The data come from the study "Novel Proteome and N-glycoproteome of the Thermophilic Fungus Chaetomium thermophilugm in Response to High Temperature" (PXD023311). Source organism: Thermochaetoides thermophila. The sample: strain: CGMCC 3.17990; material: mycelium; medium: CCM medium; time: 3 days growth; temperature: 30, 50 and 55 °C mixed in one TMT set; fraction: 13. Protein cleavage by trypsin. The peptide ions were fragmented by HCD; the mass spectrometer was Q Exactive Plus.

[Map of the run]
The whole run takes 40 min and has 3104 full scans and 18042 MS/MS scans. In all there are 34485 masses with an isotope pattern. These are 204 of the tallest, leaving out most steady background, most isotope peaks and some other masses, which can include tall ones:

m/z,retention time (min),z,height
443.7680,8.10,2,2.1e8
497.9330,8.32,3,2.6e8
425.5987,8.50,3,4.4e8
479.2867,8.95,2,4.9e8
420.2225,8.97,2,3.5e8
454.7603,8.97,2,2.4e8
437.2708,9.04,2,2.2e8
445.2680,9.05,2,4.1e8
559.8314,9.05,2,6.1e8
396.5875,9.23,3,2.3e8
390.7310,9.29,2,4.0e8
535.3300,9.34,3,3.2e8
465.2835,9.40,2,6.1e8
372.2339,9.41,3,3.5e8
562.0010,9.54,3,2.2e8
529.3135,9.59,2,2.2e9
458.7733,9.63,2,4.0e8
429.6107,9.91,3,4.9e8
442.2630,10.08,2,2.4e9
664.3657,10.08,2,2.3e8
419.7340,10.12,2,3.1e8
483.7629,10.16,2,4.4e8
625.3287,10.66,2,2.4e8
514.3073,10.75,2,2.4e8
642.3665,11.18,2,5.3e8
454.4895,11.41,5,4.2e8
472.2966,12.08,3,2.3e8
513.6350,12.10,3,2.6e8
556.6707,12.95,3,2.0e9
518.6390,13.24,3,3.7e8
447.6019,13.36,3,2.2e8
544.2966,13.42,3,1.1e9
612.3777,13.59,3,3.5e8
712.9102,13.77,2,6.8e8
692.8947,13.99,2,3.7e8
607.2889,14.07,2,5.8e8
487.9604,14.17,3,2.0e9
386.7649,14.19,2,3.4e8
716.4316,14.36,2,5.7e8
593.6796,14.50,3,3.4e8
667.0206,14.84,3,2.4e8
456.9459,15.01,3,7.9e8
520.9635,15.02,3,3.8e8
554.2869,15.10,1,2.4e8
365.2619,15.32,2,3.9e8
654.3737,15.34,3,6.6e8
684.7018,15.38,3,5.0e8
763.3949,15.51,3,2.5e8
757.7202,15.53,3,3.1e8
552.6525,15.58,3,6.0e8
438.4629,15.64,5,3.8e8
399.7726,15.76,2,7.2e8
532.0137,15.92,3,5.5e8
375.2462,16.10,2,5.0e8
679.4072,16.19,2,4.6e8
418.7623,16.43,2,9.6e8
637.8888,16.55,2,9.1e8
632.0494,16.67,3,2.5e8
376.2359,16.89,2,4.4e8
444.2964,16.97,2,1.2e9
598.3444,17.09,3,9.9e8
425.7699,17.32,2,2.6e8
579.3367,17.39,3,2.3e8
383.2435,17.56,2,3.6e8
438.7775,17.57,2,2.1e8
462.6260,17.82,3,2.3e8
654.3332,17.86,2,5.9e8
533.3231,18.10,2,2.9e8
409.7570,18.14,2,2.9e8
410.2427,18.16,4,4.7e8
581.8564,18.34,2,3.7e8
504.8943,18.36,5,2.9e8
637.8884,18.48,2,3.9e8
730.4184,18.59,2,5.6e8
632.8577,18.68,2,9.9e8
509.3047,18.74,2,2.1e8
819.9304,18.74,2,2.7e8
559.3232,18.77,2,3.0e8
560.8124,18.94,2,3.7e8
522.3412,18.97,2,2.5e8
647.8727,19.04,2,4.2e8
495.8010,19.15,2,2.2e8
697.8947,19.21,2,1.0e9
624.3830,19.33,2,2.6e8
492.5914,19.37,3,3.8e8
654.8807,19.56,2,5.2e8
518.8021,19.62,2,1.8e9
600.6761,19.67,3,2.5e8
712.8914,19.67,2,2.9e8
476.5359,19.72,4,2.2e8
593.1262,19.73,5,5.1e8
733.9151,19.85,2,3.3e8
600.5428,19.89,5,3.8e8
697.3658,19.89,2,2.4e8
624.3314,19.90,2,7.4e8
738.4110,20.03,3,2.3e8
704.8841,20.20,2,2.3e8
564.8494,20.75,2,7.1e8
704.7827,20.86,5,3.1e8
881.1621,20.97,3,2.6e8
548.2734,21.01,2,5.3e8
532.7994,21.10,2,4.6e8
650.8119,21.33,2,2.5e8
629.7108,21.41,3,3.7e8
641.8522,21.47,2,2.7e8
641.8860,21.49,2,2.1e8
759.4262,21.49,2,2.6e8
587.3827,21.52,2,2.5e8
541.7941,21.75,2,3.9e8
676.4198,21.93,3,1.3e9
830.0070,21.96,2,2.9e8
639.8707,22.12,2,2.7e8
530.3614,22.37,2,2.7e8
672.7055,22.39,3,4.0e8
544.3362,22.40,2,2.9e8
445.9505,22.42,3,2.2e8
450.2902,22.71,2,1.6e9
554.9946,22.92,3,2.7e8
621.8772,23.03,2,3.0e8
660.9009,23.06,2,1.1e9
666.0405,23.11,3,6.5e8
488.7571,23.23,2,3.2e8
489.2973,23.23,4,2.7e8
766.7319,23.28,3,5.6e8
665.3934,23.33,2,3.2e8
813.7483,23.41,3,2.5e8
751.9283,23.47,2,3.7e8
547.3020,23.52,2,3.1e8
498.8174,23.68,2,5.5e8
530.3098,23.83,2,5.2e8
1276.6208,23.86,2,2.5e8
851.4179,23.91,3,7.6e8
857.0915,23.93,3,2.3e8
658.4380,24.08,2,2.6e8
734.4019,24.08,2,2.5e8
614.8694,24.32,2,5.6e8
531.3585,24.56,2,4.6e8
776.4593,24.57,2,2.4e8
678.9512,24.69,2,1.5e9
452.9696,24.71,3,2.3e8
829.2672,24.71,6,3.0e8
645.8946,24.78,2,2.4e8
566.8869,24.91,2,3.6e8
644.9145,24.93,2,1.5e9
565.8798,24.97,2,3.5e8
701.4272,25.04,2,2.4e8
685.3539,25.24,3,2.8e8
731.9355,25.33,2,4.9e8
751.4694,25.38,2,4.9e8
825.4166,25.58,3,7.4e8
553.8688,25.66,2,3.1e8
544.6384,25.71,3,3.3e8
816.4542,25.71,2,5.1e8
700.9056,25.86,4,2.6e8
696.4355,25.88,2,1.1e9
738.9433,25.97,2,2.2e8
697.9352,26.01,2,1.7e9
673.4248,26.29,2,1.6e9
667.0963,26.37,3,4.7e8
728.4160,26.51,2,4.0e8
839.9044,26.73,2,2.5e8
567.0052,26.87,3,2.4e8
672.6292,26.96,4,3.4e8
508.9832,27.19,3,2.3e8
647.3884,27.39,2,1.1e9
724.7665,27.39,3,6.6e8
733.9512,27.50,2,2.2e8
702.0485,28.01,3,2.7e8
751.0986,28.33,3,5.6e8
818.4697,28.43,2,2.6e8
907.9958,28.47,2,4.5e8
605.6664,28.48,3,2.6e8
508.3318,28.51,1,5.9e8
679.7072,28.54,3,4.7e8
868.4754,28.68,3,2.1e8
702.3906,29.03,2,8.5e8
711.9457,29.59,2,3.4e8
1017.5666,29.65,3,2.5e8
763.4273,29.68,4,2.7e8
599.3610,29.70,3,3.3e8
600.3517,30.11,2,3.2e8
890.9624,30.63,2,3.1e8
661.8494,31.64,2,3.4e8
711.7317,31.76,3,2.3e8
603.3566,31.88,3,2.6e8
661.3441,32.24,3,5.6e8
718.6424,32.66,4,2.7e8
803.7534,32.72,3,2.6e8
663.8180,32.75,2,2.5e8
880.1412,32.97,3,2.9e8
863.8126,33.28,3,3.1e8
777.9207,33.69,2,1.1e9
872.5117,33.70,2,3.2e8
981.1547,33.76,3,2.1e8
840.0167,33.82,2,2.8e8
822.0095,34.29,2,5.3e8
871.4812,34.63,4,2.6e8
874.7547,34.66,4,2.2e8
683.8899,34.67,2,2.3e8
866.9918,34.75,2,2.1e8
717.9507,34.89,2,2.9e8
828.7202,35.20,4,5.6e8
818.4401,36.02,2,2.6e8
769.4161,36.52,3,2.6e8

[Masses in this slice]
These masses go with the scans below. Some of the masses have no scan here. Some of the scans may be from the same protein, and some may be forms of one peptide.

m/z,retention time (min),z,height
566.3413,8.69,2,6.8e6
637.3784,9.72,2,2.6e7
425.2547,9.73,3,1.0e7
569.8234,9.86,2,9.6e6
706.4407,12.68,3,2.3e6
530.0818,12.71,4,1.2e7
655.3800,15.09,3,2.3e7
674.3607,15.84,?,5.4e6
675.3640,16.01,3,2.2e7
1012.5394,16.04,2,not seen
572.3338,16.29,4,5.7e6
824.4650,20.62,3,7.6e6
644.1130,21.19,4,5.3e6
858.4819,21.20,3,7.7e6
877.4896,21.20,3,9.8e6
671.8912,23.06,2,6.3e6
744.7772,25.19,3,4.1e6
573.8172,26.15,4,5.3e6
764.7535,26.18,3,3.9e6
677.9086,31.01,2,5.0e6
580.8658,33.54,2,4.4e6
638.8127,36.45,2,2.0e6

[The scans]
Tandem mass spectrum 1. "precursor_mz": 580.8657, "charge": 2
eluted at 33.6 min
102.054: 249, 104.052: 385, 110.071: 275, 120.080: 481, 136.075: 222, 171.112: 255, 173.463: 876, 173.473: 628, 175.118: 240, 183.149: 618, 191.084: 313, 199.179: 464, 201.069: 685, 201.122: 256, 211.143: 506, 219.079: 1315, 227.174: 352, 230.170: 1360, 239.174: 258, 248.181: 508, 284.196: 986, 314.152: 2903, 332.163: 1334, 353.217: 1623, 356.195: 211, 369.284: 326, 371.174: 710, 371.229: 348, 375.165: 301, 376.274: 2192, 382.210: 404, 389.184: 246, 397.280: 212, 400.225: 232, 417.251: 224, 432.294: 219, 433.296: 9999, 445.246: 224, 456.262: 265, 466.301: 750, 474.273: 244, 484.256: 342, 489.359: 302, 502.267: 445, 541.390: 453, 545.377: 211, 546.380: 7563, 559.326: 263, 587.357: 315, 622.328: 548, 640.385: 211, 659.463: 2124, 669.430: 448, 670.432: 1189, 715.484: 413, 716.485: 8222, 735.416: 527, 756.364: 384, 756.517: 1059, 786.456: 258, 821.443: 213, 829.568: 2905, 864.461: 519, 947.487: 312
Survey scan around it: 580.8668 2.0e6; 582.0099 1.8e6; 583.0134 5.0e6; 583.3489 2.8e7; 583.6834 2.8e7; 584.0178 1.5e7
What each peak is: 104.052 = imm(M) | 171.112 = internal LG | 191.084 = a2 | 199.179 = internal IL-CO | 201.069 = b2-H2O | 201.122 = internal SI | 219.079 = b2 | 227.174 = internal IL | 230.170 = whole tag | 284.196 = internal ILG | 314.152 = b3-H2O | 332.163 = b3 | 371.229 = internal SILG | 376.274 = y1 | 397.280 = internal ILGL | 417.251 = a4 | 433.296 = y2 | 445.246 = b4 | 474.273 = a5 | 484.256 = b5-H2O | 502.267 = b5 | 546.380 = y3 | 659.463 = y4 | 716.485 = y5 | 829.568 = y6
Peptide call: MSILGLLGK[TMT6plex]
Estimated confidence: 99%
Protein: Meiotic expression up-regulated protein 6 PH domain-containing protein (CTHT_0073550, G0SHV9, Chaetomium thermophilum)

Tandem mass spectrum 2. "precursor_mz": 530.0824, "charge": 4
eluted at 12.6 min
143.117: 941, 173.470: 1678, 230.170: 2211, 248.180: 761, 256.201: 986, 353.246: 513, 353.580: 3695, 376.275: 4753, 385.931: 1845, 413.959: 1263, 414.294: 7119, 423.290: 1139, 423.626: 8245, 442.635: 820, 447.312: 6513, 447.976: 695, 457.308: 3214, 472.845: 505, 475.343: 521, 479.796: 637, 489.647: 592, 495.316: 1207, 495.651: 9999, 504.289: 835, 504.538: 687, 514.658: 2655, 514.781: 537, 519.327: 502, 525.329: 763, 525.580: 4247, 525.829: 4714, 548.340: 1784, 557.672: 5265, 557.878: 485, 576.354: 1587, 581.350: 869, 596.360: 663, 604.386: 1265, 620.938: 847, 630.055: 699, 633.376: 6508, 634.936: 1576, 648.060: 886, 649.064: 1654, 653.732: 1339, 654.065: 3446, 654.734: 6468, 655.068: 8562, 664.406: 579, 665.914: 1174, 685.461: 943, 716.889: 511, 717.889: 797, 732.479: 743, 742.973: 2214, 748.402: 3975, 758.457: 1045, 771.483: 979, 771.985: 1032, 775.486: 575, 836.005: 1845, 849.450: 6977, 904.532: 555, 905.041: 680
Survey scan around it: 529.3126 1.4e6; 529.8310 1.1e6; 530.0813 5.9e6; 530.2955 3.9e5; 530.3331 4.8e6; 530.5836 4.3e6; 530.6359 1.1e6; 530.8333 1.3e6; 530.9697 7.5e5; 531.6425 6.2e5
What each peak is: 230.170 = whole tag | 353.580 = b3+++ | 376.275 = y1 | 385.931 = b4+++ | 423.626 = b5+++ | 447.312 = y2 | 457.308 = b6+++ | 472.845 = b2++ | 495.651 = b7+++ | 514.658 = b8+++ | 525.580 = precursor-H2O++++ | 525.829 = precursor-NH3++++ | 557.672 = b9+++ | 576.354 = y3 | 581.350 = b10+++ | 633.376 = y4 | 634.936 = b5++ | 685.461 = b6++ | 742.973 = b7++ | 748.402 = y5 | 771.483 = b8++ | 771.985 = b8++ M+1 | 836.005 = b9++ | 849.450 = y6
Peptide call: [TMT6plex]-K[TMT6plex]K[TMT6plex]NPLTDGEAK[TMT6plex]
Estimated confidence: 99%
Protein: Ubiquitin carboxyl-terminal hydrolase (CTHT_0011600, G0S0X7, Chaetomium thermophilum)

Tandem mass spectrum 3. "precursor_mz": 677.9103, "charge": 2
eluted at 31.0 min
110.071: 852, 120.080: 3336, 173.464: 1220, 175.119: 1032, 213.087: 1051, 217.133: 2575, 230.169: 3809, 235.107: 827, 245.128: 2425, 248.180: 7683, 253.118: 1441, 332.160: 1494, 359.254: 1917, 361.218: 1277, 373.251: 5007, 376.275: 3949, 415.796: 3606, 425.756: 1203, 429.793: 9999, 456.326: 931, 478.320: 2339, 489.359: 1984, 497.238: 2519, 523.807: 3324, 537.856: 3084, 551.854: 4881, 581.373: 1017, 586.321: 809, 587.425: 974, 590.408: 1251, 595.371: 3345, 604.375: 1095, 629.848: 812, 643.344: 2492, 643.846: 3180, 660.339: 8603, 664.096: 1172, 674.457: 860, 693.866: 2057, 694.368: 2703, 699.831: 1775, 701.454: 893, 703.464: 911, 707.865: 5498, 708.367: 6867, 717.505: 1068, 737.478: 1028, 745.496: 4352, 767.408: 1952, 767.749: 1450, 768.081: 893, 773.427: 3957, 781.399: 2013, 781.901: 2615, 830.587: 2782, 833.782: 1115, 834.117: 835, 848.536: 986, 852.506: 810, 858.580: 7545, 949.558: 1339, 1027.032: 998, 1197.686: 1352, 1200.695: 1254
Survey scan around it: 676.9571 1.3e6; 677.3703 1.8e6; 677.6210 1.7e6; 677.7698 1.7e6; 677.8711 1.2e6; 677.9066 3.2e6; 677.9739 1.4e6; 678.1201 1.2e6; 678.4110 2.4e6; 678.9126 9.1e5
What each peak is: 120.080 = imm(F) | 230.169 = whole tag | 235.107 = y2-H2O | 253.118 = y2 | 332.160 = internal PFS | 429.793 = b4++ | 478.320 = b5++ | 497.238 = y4 | 551.854 = b6++ | 587.425 = b1 | 595.371 = b7++ | 674.457 = b2 | 717.505 = a3 | 745.496 = b3 | 830.587 = a4 | 858.580 = b4
Peptide call: [TMT6plex]-K[TMT6plex]SALPFSF
Estimated confidence: 99%
Protein: Meiotic expression up-regulated protein 6 PH domain-containing protein (CTHT_0073550, G0SHV9, Chaetomium thermophilum)

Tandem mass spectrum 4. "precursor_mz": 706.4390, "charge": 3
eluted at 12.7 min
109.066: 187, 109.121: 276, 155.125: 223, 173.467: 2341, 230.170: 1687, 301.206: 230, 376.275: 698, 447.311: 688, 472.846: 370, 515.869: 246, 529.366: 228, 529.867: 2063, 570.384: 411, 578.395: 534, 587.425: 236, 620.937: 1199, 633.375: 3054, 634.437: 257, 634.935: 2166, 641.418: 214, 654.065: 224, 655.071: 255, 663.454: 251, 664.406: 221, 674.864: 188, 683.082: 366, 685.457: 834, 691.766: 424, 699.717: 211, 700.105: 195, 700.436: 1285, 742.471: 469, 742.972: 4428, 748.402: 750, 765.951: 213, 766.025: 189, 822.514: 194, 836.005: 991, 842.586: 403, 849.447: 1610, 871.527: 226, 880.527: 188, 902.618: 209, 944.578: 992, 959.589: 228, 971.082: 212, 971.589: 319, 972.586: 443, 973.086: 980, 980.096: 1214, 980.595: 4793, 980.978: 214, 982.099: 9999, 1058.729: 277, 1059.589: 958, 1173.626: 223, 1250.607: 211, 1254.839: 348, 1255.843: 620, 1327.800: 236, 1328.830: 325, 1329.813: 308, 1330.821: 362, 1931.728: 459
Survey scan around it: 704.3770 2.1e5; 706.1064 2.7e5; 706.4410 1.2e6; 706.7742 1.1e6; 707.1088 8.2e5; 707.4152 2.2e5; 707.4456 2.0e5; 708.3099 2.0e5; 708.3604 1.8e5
Same neutral mass as scan 2, at another charge and at about the same time. Shared peaks include scan 2's b6++, b7++, b9++, y1, y2, y4, y5 and y6.
What each peak is: 230.170 = whole tag | 376.275 = y1 | 447.311 = y2 | 472.846 = b2++ | 529.867 = b3++ | 578.395 = b4++ | 587.425 = b1 | 633.375 = y4 | 634.935 = b5++ | 685.457 = b6++ | 700.436 = precursor-H2O+++ | 742.972 = b7++ | 748.402 = y5 | 765.951 = y10++ | 836.005 = b9++ | 849.447 = y6 | 871.527 = b10++ | 1058.729 = b3 | 1059.589 = y8 | 1173.626 = y9
Peptide call: [TMT6plex]-K[TMT6plex]K[TMT6plex]NPLTDGEAK[TMT6plex]
Estimated confidence: 99%
Protein: Ubiquitin carboxyl-terminal hydrolase (CTHT_0011600, G0S0X7, Chaetomium thermophilum)

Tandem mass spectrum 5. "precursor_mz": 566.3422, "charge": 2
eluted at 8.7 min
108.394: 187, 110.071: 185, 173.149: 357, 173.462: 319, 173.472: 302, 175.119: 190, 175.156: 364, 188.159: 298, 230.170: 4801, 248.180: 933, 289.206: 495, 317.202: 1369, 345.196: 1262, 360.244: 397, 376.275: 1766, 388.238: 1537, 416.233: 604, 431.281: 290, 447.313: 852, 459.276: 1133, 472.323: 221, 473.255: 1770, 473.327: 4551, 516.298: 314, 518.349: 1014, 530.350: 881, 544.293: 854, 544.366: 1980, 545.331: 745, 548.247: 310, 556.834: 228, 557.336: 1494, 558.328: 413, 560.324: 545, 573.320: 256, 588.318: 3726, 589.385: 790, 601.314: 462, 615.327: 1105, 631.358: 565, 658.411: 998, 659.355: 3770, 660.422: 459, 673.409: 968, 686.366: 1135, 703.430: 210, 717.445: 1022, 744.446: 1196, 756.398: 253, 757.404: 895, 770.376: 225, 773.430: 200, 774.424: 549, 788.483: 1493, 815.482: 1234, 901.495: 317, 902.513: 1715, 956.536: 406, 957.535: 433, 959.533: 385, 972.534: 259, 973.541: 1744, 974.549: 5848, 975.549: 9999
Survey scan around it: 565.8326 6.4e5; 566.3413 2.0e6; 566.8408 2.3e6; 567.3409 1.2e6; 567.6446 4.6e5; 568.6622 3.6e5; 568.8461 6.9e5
What each peak is: 230.170 = whole tag | 289.206 = a1 | 317.202 = b1 | 360.244 = a2 | 376.275 = y1 | 388.238 = b2 | 431.281 = a3 | 459.276 = b3 | 473.327 = y2 | 544.366 = y3 | 557.336 = precursor-H2O++ | 560.324 = a4 | 588.318 = b4 | 631.358 = a5 | 659.355 = b5 | 673.409 = y4 | 744.446 = y5 | 815.482 = y6
Peptide call: [TMT6plex]-SAAEAPK[TMT6plex]
Estimated confidence: 99%
Protein: Meiotic expression up-regulated protein 6 PH domain-containing protein (CTHT_0073550, G0SHV9, Chaetomium thermophilum)

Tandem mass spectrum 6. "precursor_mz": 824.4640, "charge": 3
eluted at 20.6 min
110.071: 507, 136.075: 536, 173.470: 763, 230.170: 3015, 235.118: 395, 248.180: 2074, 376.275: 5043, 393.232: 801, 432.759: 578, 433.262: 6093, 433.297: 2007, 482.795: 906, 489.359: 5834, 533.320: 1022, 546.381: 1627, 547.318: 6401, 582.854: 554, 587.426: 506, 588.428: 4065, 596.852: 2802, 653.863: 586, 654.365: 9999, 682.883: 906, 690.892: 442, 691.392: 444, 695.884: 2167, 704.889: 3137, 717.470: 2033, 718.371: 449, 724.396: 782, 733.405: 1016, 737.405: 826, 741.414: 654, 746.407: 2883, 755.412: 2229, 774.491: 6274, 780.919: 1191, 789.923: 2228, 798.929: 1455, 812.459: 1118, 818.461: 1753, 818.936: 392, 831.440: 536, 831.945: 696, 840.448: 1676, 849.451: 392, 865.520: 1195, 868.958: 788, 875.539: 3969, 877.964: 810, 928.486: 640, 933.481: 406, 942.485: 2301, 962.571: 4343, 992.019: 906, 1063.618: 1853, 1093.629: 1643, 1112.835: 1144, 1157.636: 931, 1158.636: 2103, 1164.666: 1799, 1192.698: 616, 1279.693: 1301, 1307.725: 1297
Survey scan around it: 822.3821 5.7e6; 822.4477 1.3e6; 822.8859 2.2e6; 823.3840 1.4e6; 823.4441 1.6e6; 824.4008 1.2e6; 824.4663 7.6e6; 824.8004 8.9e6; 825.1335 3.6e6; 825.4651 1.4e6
What each peak is: 136.075 = imm(Y) | 230.170 = whole tag | 376.275 = y1 | 433.262 = b3++ | 482.795 = b4++ | 489.359 = y2 | 547.318 = b5++ | 587.426 = b1 | 588.428 = y3 | 596.852 = b6++ | 654.365 = b7++ | 695.884 = b8-H2O++ | 704.889 = b8++ | 717.470 = y4 | 746.407 = b9-H2O++ | 755.412 = b9++ | 774.491 = y5 | 789.923 = b10-H2O++ | 798.929 = b10++ | 818.461 = precursor-H2O+++ | 840.448 = b11-H2O++ | 849.451 = b11++ | 865.520 = b3 | 868.958 = b12-H2O++ | 875.539 = y6 | 877.964 = b12++ | 933.481 = b13-H2O++ | 942.485 = b13++ | 962.571 = y7 | 992.019 = b14++ | 1063.618 = y8 | 1093.629 = b5 | 1164.666 = y9 | 1192.698 = b6 | 1279.693 = y10 | 1307.725 = b7
Peptide call: [TMT6plex]-K[TMT6plex]YDVEVDTTSTGEVLK[TMT6plex]
Estimated confidence: 99%
Protein: Ubiquitin carboxyl-terminal hydrolase (CTHT_0011600, G0S0X7, Chaetomium thermophilum)

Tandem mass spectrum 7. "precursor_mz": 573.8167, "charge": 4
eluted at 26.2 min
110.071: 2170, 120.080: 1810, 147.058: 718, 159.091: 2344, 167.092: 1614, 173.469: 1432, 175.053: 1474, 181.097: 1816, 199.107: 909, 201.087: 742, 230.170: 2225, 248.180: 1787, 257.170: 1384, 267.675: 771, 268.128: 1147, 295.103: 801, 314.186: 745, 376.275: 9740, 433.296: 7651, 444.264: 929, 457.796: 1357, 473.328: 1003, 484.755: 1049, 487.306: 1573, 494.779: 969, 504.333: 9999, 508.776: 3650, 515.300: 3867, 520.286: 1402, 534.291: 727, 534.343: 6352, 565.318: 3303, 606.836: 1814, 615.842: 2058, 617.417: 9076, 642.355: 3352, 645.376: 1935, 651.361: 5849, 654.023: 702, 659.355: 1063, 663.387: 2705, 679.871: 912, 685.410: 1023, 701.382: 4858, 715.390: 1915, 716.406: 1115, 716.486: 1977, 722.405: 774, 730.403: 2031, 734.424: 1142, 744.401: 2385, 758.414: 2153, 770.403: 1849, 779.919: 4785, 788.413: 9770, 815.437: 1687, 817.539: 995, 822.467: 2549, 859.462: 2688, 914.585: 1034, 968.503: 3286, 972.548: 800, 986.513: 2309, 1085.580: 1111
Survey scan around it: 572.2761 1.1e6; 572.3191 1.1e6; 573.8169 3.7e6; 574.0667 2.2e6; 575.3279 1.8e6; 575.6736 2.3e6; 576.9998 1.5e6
What each peak is: 110.071 = imm(H) | 159.091 = imm(W) | 201.087 = internal AE | 230.170 = whole tag | 267.675 = y3++ | 376.275 = y1 | 433.296 = y2 | 487.306 = a3 | 508.776 = b7++ | 515.300 = b3 | 520.286 = b12+++ | 534.343 = y3 | 565.318 = b8++ | 606.836 = b9-H2O++ | 615.842 = b9++ | 642.355 = b10-H2O++ | 645.376 = y4-H2O | 651.361 = b10++ | 663.387 = y4 | 685.410 = b5 | 716.406 = y5-H2O | 734.424 = y5 | 744.401 = b11++ | 779.919 = b12++ | 815.437 = b13++ | 822.467 = b6
Peptide call: [TMT6plex]-VADVAHH[Carbamidomethyl]ITAWAAETGK[TMT6plex]
Estimated confidence: 85%
Protein: Meiotic expression up-regulated protein 6 PH domain-containing protein (CTHT_0073550, G0SHV9, Chaetomium thermophilum)

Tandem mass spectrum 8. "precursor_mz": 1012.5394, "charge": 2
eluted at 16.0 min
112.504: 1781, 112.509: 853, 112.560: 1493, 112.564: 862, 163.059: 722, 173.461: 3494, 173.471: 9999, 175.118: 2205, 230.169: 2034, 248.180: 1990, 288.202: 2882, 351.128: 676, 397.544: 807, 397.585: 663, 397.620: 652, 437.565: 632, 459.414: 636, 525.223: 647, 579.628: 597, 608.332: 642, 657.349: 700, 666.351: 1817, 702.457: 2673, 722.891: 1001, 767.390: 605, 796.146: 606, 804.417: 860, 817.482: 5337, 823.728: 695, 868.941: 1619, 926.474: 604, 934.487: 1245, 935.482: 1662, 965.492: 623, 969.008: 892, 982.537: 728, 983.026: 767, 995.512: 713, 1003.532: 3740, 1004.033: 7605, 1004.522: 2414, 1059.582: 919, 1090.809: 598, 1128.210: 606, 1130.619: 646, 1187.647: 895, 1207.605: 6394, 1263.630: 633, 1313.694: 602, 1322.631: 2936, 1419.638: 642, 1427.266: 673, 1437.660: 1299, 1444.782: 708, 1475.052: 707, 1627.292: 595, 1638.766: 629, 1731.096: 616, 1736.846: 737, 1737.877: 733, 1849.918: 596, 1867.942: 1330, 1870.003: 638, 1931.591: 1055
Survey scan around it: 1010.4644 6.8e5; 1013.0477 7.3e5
What each peak is: 175.118 = y1 | 230.169 = whole tag | 288.202 = y2 | 657.349 = b9-H2O++ | 666.351 = b9++ | 702.457 = b2 | 722.891 = b10++ | 804.417 = b11++ | 817.482 = b3 | 868.941 = b12++ | 965.492 = y8 | 1003.532 = precursor-H2O++ | 1004.033 = precursor-NH3++ | 1059.582 = b6 | 1187.647 = b7 | 1207.605 = y11 | 1313.694 = b9-H2O | 1322.631 = y12 | 1419.638 = y13-H2O | 1437.660 = y13 | 1444.782 = b10
Peptide call: [TMT6plex]-K[TMT6plex]DDGANQSGIYELR
Estimated confidence: 99%
Protein: Ubiquitin carboxyl-terminal hydrolase (CTHT_0011600, G0S0X7, Chaetomium thermophilum)

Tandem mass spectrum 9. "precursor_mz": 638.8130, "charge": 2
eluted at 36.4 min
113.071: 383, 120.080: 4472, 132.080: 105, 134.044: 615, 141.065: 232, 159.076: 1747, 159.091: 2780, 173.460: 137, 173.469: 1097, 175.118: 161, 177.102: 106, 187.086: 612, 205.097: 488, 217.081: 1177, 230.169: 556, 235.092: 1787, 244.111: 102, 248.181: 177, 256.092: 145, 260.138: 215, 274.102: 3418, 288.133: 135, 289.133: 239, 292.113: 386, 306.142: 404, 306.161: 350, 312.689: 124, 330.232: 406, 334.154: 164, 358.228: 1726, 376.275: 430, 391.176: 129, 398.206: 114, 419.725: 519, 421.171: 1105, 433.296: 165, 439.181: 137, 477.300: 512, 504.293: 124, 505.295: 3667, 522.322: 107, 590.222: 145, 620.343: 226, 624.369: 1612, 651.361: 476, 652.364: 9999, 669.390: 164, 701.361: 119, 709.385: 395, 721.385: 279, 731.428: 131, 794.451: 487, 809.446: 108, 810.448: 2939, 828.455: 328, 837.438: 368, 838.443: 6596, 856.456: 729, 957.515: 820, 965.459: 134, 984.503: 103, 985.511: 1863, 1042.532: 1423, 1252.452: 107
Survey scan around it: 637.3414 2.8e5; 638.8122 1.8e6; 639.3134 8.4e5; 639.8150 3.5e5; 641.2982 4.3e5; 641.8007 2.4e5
What each peak is: 120.080 = imm(F) | 134.044 = y1 | 141.065 = internal GT-H2O | 159.076 = internal GT | 159.091 = imm(W) | 177.102 = internal FG-CO | 205.097 = internal FG | 217.081 = y2-H2O | 230.169 = whole tag | 235.092 = y2 | 274.102 = y3-H2O | 288.133 = internal FGT-H2O | 292.113 = y3 | 306.142 = internal FGT | 306.161 = internal FW-CO | 330.232 = a1 | 334.154 = internal FW | 358.228 = b1 | 391.176 = internal WFG | 421.171 = y4-H2O | 439.181 = y4 | 477.300 = a2 | 505.295 = b2 | 624.369 = a3 | 652.364 = b3 | 810.448 = a4 | 838.443 = b4 | 957.515 = a5 | 985.511 = b5 | 1042.532 = b6
Peptide call: [TMT6plex]-QFFWFGTD
Estimated confidence: 99%
Protein: Meiotic expression up-regulated protein 6 PH domain-containing protein (CTHT_0073550, G0SHV9, Chaetomium thermophilum)

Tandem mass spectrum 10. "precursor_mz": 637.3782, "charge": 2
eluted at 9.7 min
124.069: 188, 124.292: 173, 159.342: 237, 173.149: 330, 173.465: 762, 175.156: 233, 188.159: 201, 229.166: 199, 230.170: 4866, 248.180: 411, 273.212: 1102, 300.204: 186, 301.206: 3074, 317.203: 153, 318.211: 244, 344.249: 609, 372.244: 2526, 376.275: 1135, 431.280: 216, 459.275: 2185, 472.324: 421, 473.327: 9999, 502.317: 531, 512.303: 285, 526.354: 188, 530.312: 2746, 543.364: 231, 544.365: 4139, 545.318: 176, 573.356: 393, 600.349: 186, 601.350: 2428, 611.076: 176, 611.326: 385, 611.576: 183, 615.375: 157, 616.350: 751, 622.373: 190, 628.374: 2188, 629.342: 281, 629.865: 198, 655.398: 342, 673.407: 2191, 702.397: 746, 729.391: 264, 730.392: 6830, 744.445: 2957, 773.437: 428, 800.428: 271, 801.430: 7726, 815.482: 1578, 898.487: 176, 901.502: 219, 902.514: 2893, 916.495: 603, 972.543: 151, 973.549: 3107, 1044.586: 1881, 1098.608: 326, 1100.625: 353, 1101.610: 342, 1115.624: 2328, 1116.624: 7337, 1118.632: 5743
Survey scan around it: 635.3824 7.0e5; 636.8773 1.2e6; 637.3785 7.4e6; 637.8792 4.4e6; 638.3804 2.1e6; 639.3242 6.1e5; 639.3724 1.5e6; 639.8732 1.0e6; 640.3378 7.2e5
Relative to scan 5, the neutral mass is about 142.07 Da heavier. Shared peaks include scan 5's y1, y2, y3, y4, y5 and y6. Shifted by that mass: scan 5's b1 to 459.275 (b3 here), b2 to 530.312 (b4 here), b3 to 601.350 (b5 here), b4 to 730.392 (b6 here), b5 to 801.430 (b7 here).
What each peak is: 230.170 = whole tag | 273.212 = a1 | 301.206 = b1 | 344.249 = a2 | 372.244 = b2 | 376.275 = y1 | 431.280 = a3 | 459.275 = b3 | 473.327 = y2 | 502.317 = a4 | 512.303 = b4-H2O | 526.354 = y3-H2O | 530.312 = b4 | 544.365 = y3 | 573.356 = a5 | 601.350 = b5 | 628.374 = precursor-H2O++ | 655.398 = y4-H2O | 673.407 = y4 | 702.397 = a6 | 730.392 = b6 | 744.445 = y5 | 773.437 = a7 | 801.430 = b7 | 815.482 = y6 | 898.487 = b8 | 902.514 = y7 | 973.549 = y8
Peptide call: [TMT6plex]-AASAAEAPK[TMT6plex]
Estimated confidence: 99%
Protein: Meiotic expression up-regulated protein 6 PH domain-containing protein (CTHT_0073550, G0SHV9, Chaetomium thermophilum)

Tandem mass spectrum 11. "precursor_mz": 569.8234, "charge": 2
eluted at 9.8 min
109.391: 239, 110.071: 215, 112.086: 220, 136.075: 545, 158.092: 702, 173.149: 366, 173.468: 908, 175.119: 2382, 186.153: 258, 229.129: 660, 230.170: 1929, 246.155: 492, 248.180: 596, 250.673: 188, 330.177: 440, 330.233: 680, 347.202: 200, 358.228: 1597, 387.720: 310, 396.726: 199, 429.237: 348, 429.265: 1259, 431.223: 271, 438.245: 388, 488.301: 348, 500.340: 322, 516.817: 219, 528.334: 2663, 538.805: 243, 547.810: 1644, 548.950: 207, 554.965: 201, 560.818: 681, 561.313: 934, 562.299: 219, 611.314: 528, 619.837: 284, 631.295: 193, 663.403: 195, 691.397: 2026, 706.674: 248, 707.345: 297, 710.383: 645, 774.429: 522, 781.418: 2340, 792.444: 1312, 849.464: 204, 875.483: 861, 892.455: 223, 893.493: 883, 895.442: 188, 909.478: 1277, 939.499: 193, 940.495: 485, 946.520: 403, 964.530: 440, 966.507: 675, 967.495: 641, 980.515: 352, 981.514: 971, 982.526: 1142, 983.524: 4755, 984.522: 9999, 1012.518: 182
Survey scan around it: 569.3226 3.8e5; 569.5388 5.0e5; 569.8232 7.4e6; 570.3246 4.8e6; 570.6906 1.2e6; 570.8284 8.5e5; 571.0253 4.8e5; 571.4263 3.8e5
What each peak is: 112.086 = imm(R-NH3) | 136.075 = imm(Y) | 158.092 = y1-NH3 | 175.119 = y1 | 229.129 = y2-NH3 | 230.170 = whole tag | 246.155 = y2 | 330.177 = y3-NH3 | 330.233 = a1 | 347.202 = y3 | 358.228 = b1 | 429.265 = b2 | 431.223 = y4-NH3 | 500.340 = a3 | 528.334 = b3 | 560.818 = precursor-H2O++ | 561.313 = precursor-NH3++ | 611.314 = y5 | 663.403 = a4 | 691.397 = b4 | 710.383 = y6 | 774.429 = b5-H2O | 781.418 = y7 | 792.444 = b5 | 875.483 = b6-H2O | 893.493 = b6 | 946.520 = b7-H2O | 964.530 = b7
Peptide call: [TMT6plex]-QAVYTTAR
Estimated confidence: 99%
Protein: Mitochondrial 2-oxoglutarate/malate carrier protein (CTHT_0042630, G0SAK7, Chaetomium thermophilum)

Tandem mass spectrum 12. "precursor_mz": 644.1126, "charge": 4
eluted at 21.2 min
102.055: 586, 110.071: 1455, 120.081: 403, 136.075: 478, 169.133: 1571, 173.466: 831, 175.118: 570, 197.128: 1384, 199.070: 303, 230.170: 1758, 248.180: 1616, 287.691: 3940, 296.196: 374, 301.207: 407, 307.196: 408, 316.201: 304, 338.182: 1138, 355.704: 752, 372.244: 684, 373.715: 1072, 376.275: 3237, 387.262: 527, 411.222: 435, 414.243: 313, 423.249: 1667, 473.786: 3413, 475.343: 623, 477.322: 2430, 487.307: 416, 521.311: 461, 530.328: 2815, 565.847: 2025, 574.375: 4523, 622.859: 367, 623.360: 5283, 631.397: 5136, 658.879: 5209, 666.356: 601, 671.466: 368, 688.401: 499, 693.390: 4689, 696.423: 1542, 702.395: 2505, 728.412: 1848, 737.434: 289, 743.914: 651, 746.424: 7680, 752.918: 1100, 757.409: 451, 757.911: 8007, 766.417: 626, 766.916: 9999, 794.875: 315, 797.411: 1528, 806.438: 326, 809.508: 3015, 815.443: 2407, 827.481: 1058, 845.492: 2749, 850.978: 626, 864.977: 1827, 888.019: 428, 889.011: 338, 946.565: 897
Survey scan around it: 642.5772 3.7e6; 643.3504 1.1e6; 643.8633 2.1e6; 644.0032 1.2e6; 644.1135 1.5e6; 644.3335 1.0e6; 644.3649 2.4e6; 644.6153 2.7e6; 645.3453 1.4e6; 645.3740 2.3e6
What each peak is: 102.055 = imm(E) | 110.071 = imm(H) | 169.133 = internal PV-CO | 197.128 = internal PV | 230.170 = whole tag | 287.691 = y3++ | 296.196 = internal PVV | 301.207 = b1 | 307.196 = y4-H2O++ | 316.201 = y4++ | 372.244 = b2 | 373.715 = y5++ | 376.275 = y1 | 411.222 = internal PVVD | 414.243 = y6-H2O++ | 423.249 = y6++ | 473.786 = b8++ | 477.322 = y2 | 521.311 = y8++ | 530.328 = b9++ | 565.847 = b10++ | 574.375 = y3 | 623.360 = b11++ | 631.397 = y4 | 658.879 = b12++ | 693.390 = b13-H2O++ | 696.423 = b6 | 702.395 = b13++ | 728.412 = y5-H2O | 746.424 = y5 | 766.916 = b14++ | 806.438 = b15-H2O++ | 809.508 = b7 | 815.443 = b15++ | 827.481 = y6-H2O | 845.492 = y6 | 864.977 = b16++ | 946.565 = b8
Peptide call: [TMT6plex]-AAPVGAIHLADASEPVVDGPTK[TMT6plex]
Estimated confidence: 99%
Protein: Meiotic expression up-regulated protein 6 PH domain-containing protein (CTHT_0073550, G0SHV9, Chaetomium thermophilum)

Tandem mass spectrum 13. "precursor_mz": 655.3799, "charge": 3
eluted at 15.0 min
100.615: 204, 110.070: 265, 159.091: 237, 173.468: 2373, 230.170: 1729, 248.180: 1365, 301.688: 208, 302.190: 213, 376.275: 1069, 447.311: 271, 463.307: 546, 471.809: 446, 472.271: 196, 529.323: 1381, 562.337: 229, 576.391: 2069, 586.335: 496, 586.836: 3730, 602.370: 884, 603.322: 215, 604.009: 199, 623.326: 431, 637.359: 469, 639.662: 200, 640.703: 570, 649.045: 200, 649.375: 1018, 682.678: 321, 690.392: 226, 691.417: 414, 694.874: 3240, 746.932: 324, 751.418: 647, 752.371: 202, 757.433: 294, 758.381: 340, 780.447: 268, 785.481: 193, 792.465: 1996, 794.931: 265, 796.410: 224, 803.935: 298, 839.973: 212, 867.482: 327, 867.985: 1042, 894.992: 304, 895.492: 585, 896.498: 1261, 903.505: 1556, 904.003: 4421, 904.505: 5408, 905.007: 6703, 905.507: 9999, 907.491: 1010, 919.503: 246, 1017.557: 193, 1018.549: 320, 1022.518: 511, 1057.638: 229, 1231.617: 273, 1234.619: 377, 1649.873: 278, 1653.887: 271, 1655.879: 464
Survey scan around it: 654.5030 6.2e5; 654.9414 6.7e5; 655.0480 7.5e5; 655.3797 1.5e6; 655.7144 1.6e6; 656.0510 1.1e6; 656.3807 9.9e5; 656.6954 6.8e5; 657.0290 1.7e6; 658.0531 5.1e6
What each peak is: 230.170 = whole tag | 376.275 = y1 | 463.307 = y2 | 471.809 = b5++ | 472.271 = b3 | 529.323 = b6++ | 576.391 = y3 | 586.836 = b7++ | 637.359 = b8++ | 649.375 = precursor-H2O+++ | 690.392 = y8++ | 691.417 = y4 | 694.874 = b9++ | 746.932 = y9++ | 751.418 = b10++ | 792.465 = y5 | 794.931 = b11++ | 907.491 = y6 | 1022.518 = y7 | 1057.638 = b6
Peptide call: [TMT6plex]-GGQLK[TMT6plex]DDTDLSK[TMT6plex]
Estimated confidence: 99%
Protein: Ubiquitin carboxyl-terminal hydrolase (CTHT_0011600, G0S0X7, Chaetomium thermophilum)

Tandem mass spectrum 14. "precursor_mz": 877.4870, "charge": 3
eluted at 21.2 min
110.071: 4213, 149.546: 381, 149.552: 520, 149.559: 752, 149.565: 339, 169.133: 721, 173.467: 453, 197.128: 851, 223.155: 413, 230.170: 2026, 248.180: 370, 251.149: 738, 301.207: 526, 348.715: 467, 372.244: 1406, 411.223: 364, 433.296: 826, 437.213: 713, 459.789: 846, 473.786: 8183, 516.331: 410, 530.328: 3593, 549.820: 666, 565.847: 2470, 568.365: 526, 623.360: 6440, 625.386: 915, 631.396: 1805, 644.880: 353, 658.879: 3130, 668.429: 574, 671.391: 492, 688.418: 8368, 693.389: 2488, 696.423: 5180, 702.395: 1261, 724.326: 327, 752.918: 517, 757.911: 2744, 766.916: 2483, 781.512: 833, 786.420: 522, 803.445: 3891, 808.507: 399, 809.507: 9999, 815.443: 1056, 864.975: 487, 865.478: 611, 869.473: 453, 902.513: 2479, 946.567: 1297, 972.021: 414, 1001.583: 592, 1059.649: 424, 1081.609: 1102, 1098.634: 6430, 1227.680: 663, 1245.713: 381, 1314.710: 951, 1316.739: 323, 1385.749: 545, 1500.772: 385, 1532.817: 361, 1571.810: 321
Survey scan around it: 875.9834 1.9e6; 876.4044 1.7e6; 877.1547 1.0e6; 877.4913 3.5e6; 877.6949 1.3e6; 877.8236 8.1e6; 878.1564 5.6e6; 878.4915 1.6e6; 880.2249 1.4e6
What each peak is: none
Peptide call: unknown

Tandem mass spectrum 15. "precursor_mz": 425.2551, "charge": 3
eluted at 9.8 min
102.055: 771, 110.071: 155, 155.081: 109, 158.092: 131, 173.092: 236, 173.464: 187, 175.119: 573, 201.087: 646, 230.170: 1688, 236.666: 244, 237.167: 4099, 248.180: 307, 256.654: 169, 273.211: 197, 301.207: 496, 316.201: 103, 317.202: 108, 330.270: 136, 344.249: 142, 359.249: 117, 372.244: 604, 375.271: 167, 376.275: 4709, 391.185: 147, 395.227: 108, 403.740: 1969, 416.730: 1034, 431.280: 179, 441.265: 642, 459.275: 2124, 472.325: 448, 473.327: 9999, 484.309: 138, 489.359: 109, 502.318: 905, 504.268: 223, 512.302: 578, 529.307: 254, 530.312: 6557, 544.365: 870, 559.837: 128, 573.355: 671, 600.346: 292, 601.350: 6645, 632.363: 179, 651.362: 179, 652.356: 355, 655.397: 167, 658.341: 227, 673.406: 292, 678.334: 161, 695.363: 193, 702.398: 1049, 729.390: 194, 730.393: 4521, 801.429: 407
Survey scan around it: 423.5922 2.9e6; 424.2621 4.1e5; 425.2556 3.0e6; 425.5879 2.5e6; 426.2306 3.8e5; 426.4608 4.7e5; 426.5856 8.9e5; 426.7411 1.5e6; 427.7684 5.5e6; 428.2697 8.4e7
The same neutral mass as scan 10, at another charge and at about the same time. Recurring here: that scan's b4, b5, b6, b7, y1, y2, y3 and y4.
What each peak is: 102.055 = imm(E) | 173.092 = internal AE-CO | 201.087 = internal AE | 230.170 = whole tag | 237.167 = y2++ | 273.211 = a1 | 301.207 = b1 | 344.249 = a2 | 359.249 = y1-NH3 | 372.244 = b2 | 376.275 = y1 | 431.280 = a3 | 441.265 = b3-H2O | 459.275 = b3 | 473.327 = y2 | 502.318 = a4 | 512.302 = b4-H2O | 530.312 = b4 | 544.365 = y3 | 573.355 = a5 | 601.350 = b5 | 655.397 = y4-H2O | 673.406 = y4 | 702.398 = a6 | 730.393 = b6 | 801.429 = b7
Peptide call: [TMT6plex]-AASAAEAPK[TMT6plex]
Estimated confidence: 99%
Protein: Meiotic expression up-regulated protein 6 PH domain-containing protein (CTHT_0073550, G0SHV9, Chaetomium thermophilum)

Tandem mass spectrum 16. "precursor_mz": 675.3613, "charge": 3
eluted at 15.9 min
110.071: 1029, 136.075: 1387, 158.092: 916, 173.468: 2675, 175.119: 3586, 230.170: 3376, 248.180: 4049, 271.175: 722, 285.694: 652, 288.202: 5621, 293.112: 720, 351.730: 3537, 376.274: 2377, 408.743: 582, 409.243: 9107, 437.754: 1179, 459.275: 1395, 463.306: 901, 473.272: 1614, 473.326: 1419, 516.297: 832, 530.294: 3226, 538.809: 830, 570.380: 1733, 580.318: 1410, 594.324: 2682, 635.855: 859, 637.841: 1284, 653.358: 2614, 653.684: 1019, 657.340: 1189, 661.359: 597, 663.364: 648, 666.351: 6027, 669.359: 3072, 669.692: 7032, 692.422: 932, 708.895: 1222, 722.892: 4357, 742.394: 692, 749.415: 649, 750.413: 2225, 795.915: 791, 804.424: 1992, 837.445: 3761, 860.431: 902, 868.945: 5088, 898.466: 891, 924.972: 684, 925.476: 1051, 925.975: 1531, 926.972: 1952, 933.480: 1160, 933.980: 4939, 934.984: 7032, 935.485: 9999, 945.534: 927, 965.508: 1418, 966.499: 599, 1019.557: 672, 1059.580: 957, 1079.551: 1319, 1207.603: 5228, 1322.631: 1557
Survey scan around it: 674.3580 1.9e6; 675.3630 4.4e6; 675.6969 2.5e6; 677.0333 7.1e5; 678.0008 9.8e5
The same neutral mass as scan 8, in a different charge state and at about the same time. Shared peaks include scan 8's b10++, b11++, b12++, y1, y2, y8, y11 and y12.
What each peak is: 136.075 = imm(Y) | 158.092 = y1-NH3 | 175.119 = y1 | 230.170 = whole tag | 271.175 = y2-NH3 | 288.202 = y2 | 293.112 = internal YE | 351.730 = b2++ | 409.243 = b3++ | 437.754 = b4++ | 473.272 = b5++ | 530.294 = b6++ | 594.324 = b7++ | 637.841 = b8++ | 657.340 = b9-H2O++ | 666.351 = b9++ | 669.359 = precursor-H2O+++ | 669.692 = precursor-NH3+++ | 722.892 = b10++ | 750.413 = y6 | 795.915 = b11-NH3++ | 804.424 = b11++ | 837.445 = y7 | 860.431 = b12-NH3++ | 868.945 = b12++ | 945.534 = b5 | 965.508 = y8 | 1059.580 = b6 | 1079.551 = y9 | 1207.603 = y11 | 1322.631 = y12
Peptide call: [TMT6plex]-K[TMT6plex]DDGANQSGIYELR
Estimated confidence: 99%
Protein: Ubiquitin carboxyl-terminal hydrolase (CTHT_0011600, G0S0X7, Chaetomium thermophilum)

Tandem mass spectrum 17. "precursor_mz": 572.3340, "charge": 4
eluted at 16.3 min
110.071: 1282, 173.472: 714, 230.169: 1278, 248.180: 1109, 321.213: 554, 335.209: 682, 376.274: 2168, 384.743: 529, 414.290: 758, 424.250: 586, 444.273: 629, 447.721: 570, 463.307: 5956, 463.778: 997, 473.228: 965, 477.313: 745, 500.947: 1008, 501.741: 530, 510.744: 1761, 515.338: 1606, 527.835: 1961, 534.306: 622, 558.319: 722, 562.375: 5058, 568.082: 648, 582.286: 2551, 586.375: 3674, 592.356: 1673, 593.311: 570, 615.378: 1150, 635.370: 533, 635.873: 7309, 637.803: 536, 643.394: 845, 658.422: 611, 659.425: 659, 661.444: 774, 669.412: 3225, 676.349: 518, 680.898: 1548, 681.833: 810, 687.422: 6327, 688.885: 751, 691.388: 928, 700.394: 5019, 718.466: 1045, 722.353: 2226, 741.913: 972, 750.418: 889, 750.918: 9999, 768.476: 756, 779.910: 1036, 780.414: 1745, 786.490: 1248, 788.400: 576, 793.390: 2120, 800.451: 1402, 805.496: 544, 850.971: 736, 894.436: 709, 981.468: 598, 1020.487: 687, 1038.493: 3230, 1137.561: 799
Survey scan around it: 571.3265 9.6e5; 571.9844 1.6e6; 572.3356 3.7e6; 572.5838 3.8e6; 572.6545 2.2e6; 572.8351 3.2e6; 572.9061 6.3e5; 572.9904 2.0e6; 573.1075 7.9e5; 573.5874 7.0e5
What each peak is: none
Peptide call: not identified

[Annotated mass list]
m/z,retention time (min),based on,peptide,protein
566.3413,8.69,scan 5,[TMT6plex]-SAAEAPK[TMT6plex],Meiotic expression up-regulated protein 6 PH domain-containing protein (G0SHV9)
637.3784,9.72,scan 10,[TMT6plex]-AASAAEAPK[TMT6plex],Meiotic expression up-regulated protein 6 PH domain-containing protein (G0SHV9)
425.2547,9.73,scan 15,[TMT6plex]-AASAAEAPK[TMT6plex],Meiotic expression up-regulated protein 6 PH domain-containing protein (G0SHV9)
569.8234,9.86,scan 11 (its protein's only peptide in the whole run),[TMT6plex]-QAVYTTAR,Mitochondrial 2-oxoglutarate/malate carrier protein (G0SAK7) (rests on one peptide)
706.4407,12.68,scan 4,[TMT6plex]-K[TMT6plex]K[TMT6plex]NPLTDGEAK[TMT6plex],Ubiquitin carboxyl-terminal hydrolase (G0S0X7)
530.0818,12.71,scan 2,[TMT6plex]-K[TMT6plex]K[TMT6plex]NPLTDGEAK[TMT6plex],Ubiquitin carboxyl-terminal hydrolase (G0S0X7)
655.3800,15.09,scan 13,[TMT6plex]-GGQLK[TMT6plex]DDTDLSK[TMT6plex],Ubiquitin carboxyl-terminal hydrolase (G0S0X7)
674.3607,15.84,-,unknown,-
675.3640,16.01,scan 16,[TMT6plex]-K[TMT6plex]DDGANQSGIYELR,Ubiquitin carboxyl-terminal hydrolase (G0S0X7)
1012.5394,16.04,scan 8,[TMT6plex]-K[TMT6plex]DDGANQSGIYELR,Ubiquitin carboxyl-terminal hydrolase (G0S0X7)
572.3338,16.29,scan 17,unknown,-
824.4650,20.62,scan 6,[TMT6plex]-K[TMT6plex]YDVEVDTTSTGEVLK[TMT6plex],Ubiquitin carboxyl-terminal hydrolase (G0S0X7)
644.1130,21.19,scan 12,[TMT6plex]-AAPVGAIHLADASEPVVDGPTK[TMT6plex],Meiotic expression up-regulated protein 6 PH domain-containing protein (G0SHV9)
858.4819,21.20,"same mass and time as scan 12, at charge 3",[TMT6plex]-AAPVGAIHLADASEPVVDGPTK[TMT6plex],Meiotic expression up-regulated protein 6 PH domain-containing protein (G0SHV9)
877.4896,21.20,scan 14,unknown,-
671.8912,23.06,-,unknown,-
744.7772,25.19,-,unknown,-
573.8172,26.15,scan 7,[TMT6plex]-VADVAHH[Carbamidomethyl]ITAWAAETGK[TMT6plex],Meiotic expression up-regulated protein 6 PH domain-containing protein (G0SHV9)
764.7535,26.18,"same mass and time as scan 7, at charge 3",[TMT6plex]-VADVAHH[Carbamidomethyl]ITAWAAETGK[TMT6plex],Meiotic expression up-regulated protein 6 PH domain-containing protein (G0SHV9)
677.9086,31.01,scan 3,[TMT6plex]-K[TMT6plex]SALPFSF,Meiotic expression up-regulated protein 6 PH domain-containing protein (G0SHV9)
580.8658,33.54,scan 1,MSILGLLGK[TMT6plex],Meiotic expression up-regulated protein 6 PH domain-containing protein (G0SHV9)
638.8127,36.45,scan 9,[TMT6plex]-QFFWFGTD,Meiotic expression up-regulated protein 6 PH domain-containing protein (G0SHV9)

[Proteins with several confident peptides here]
- Scans 1, 3, 5, 7, 9, 10, 12 and 15: 7 peptides of Meiotic expression up-regulated protein 6 PH domain-containing protein (CTHT_0073550, G0SHV9, Chaetomium thermophilum). These scans cover residues 96-103, 118-134, 146-167, 294-302, 393-401 and 466-473 of its 578 residues.
- Scans 2, 4, 6, 8, 13 and 16: 4 peptides of Ubiquitin carboxyl-terminal hydrolase (CTHT_0011600, G0S0X7, Chaetomium thermophilum). These scans cover residues 14-29, 49-60, 387-397 and 452-465 of its 549 residues.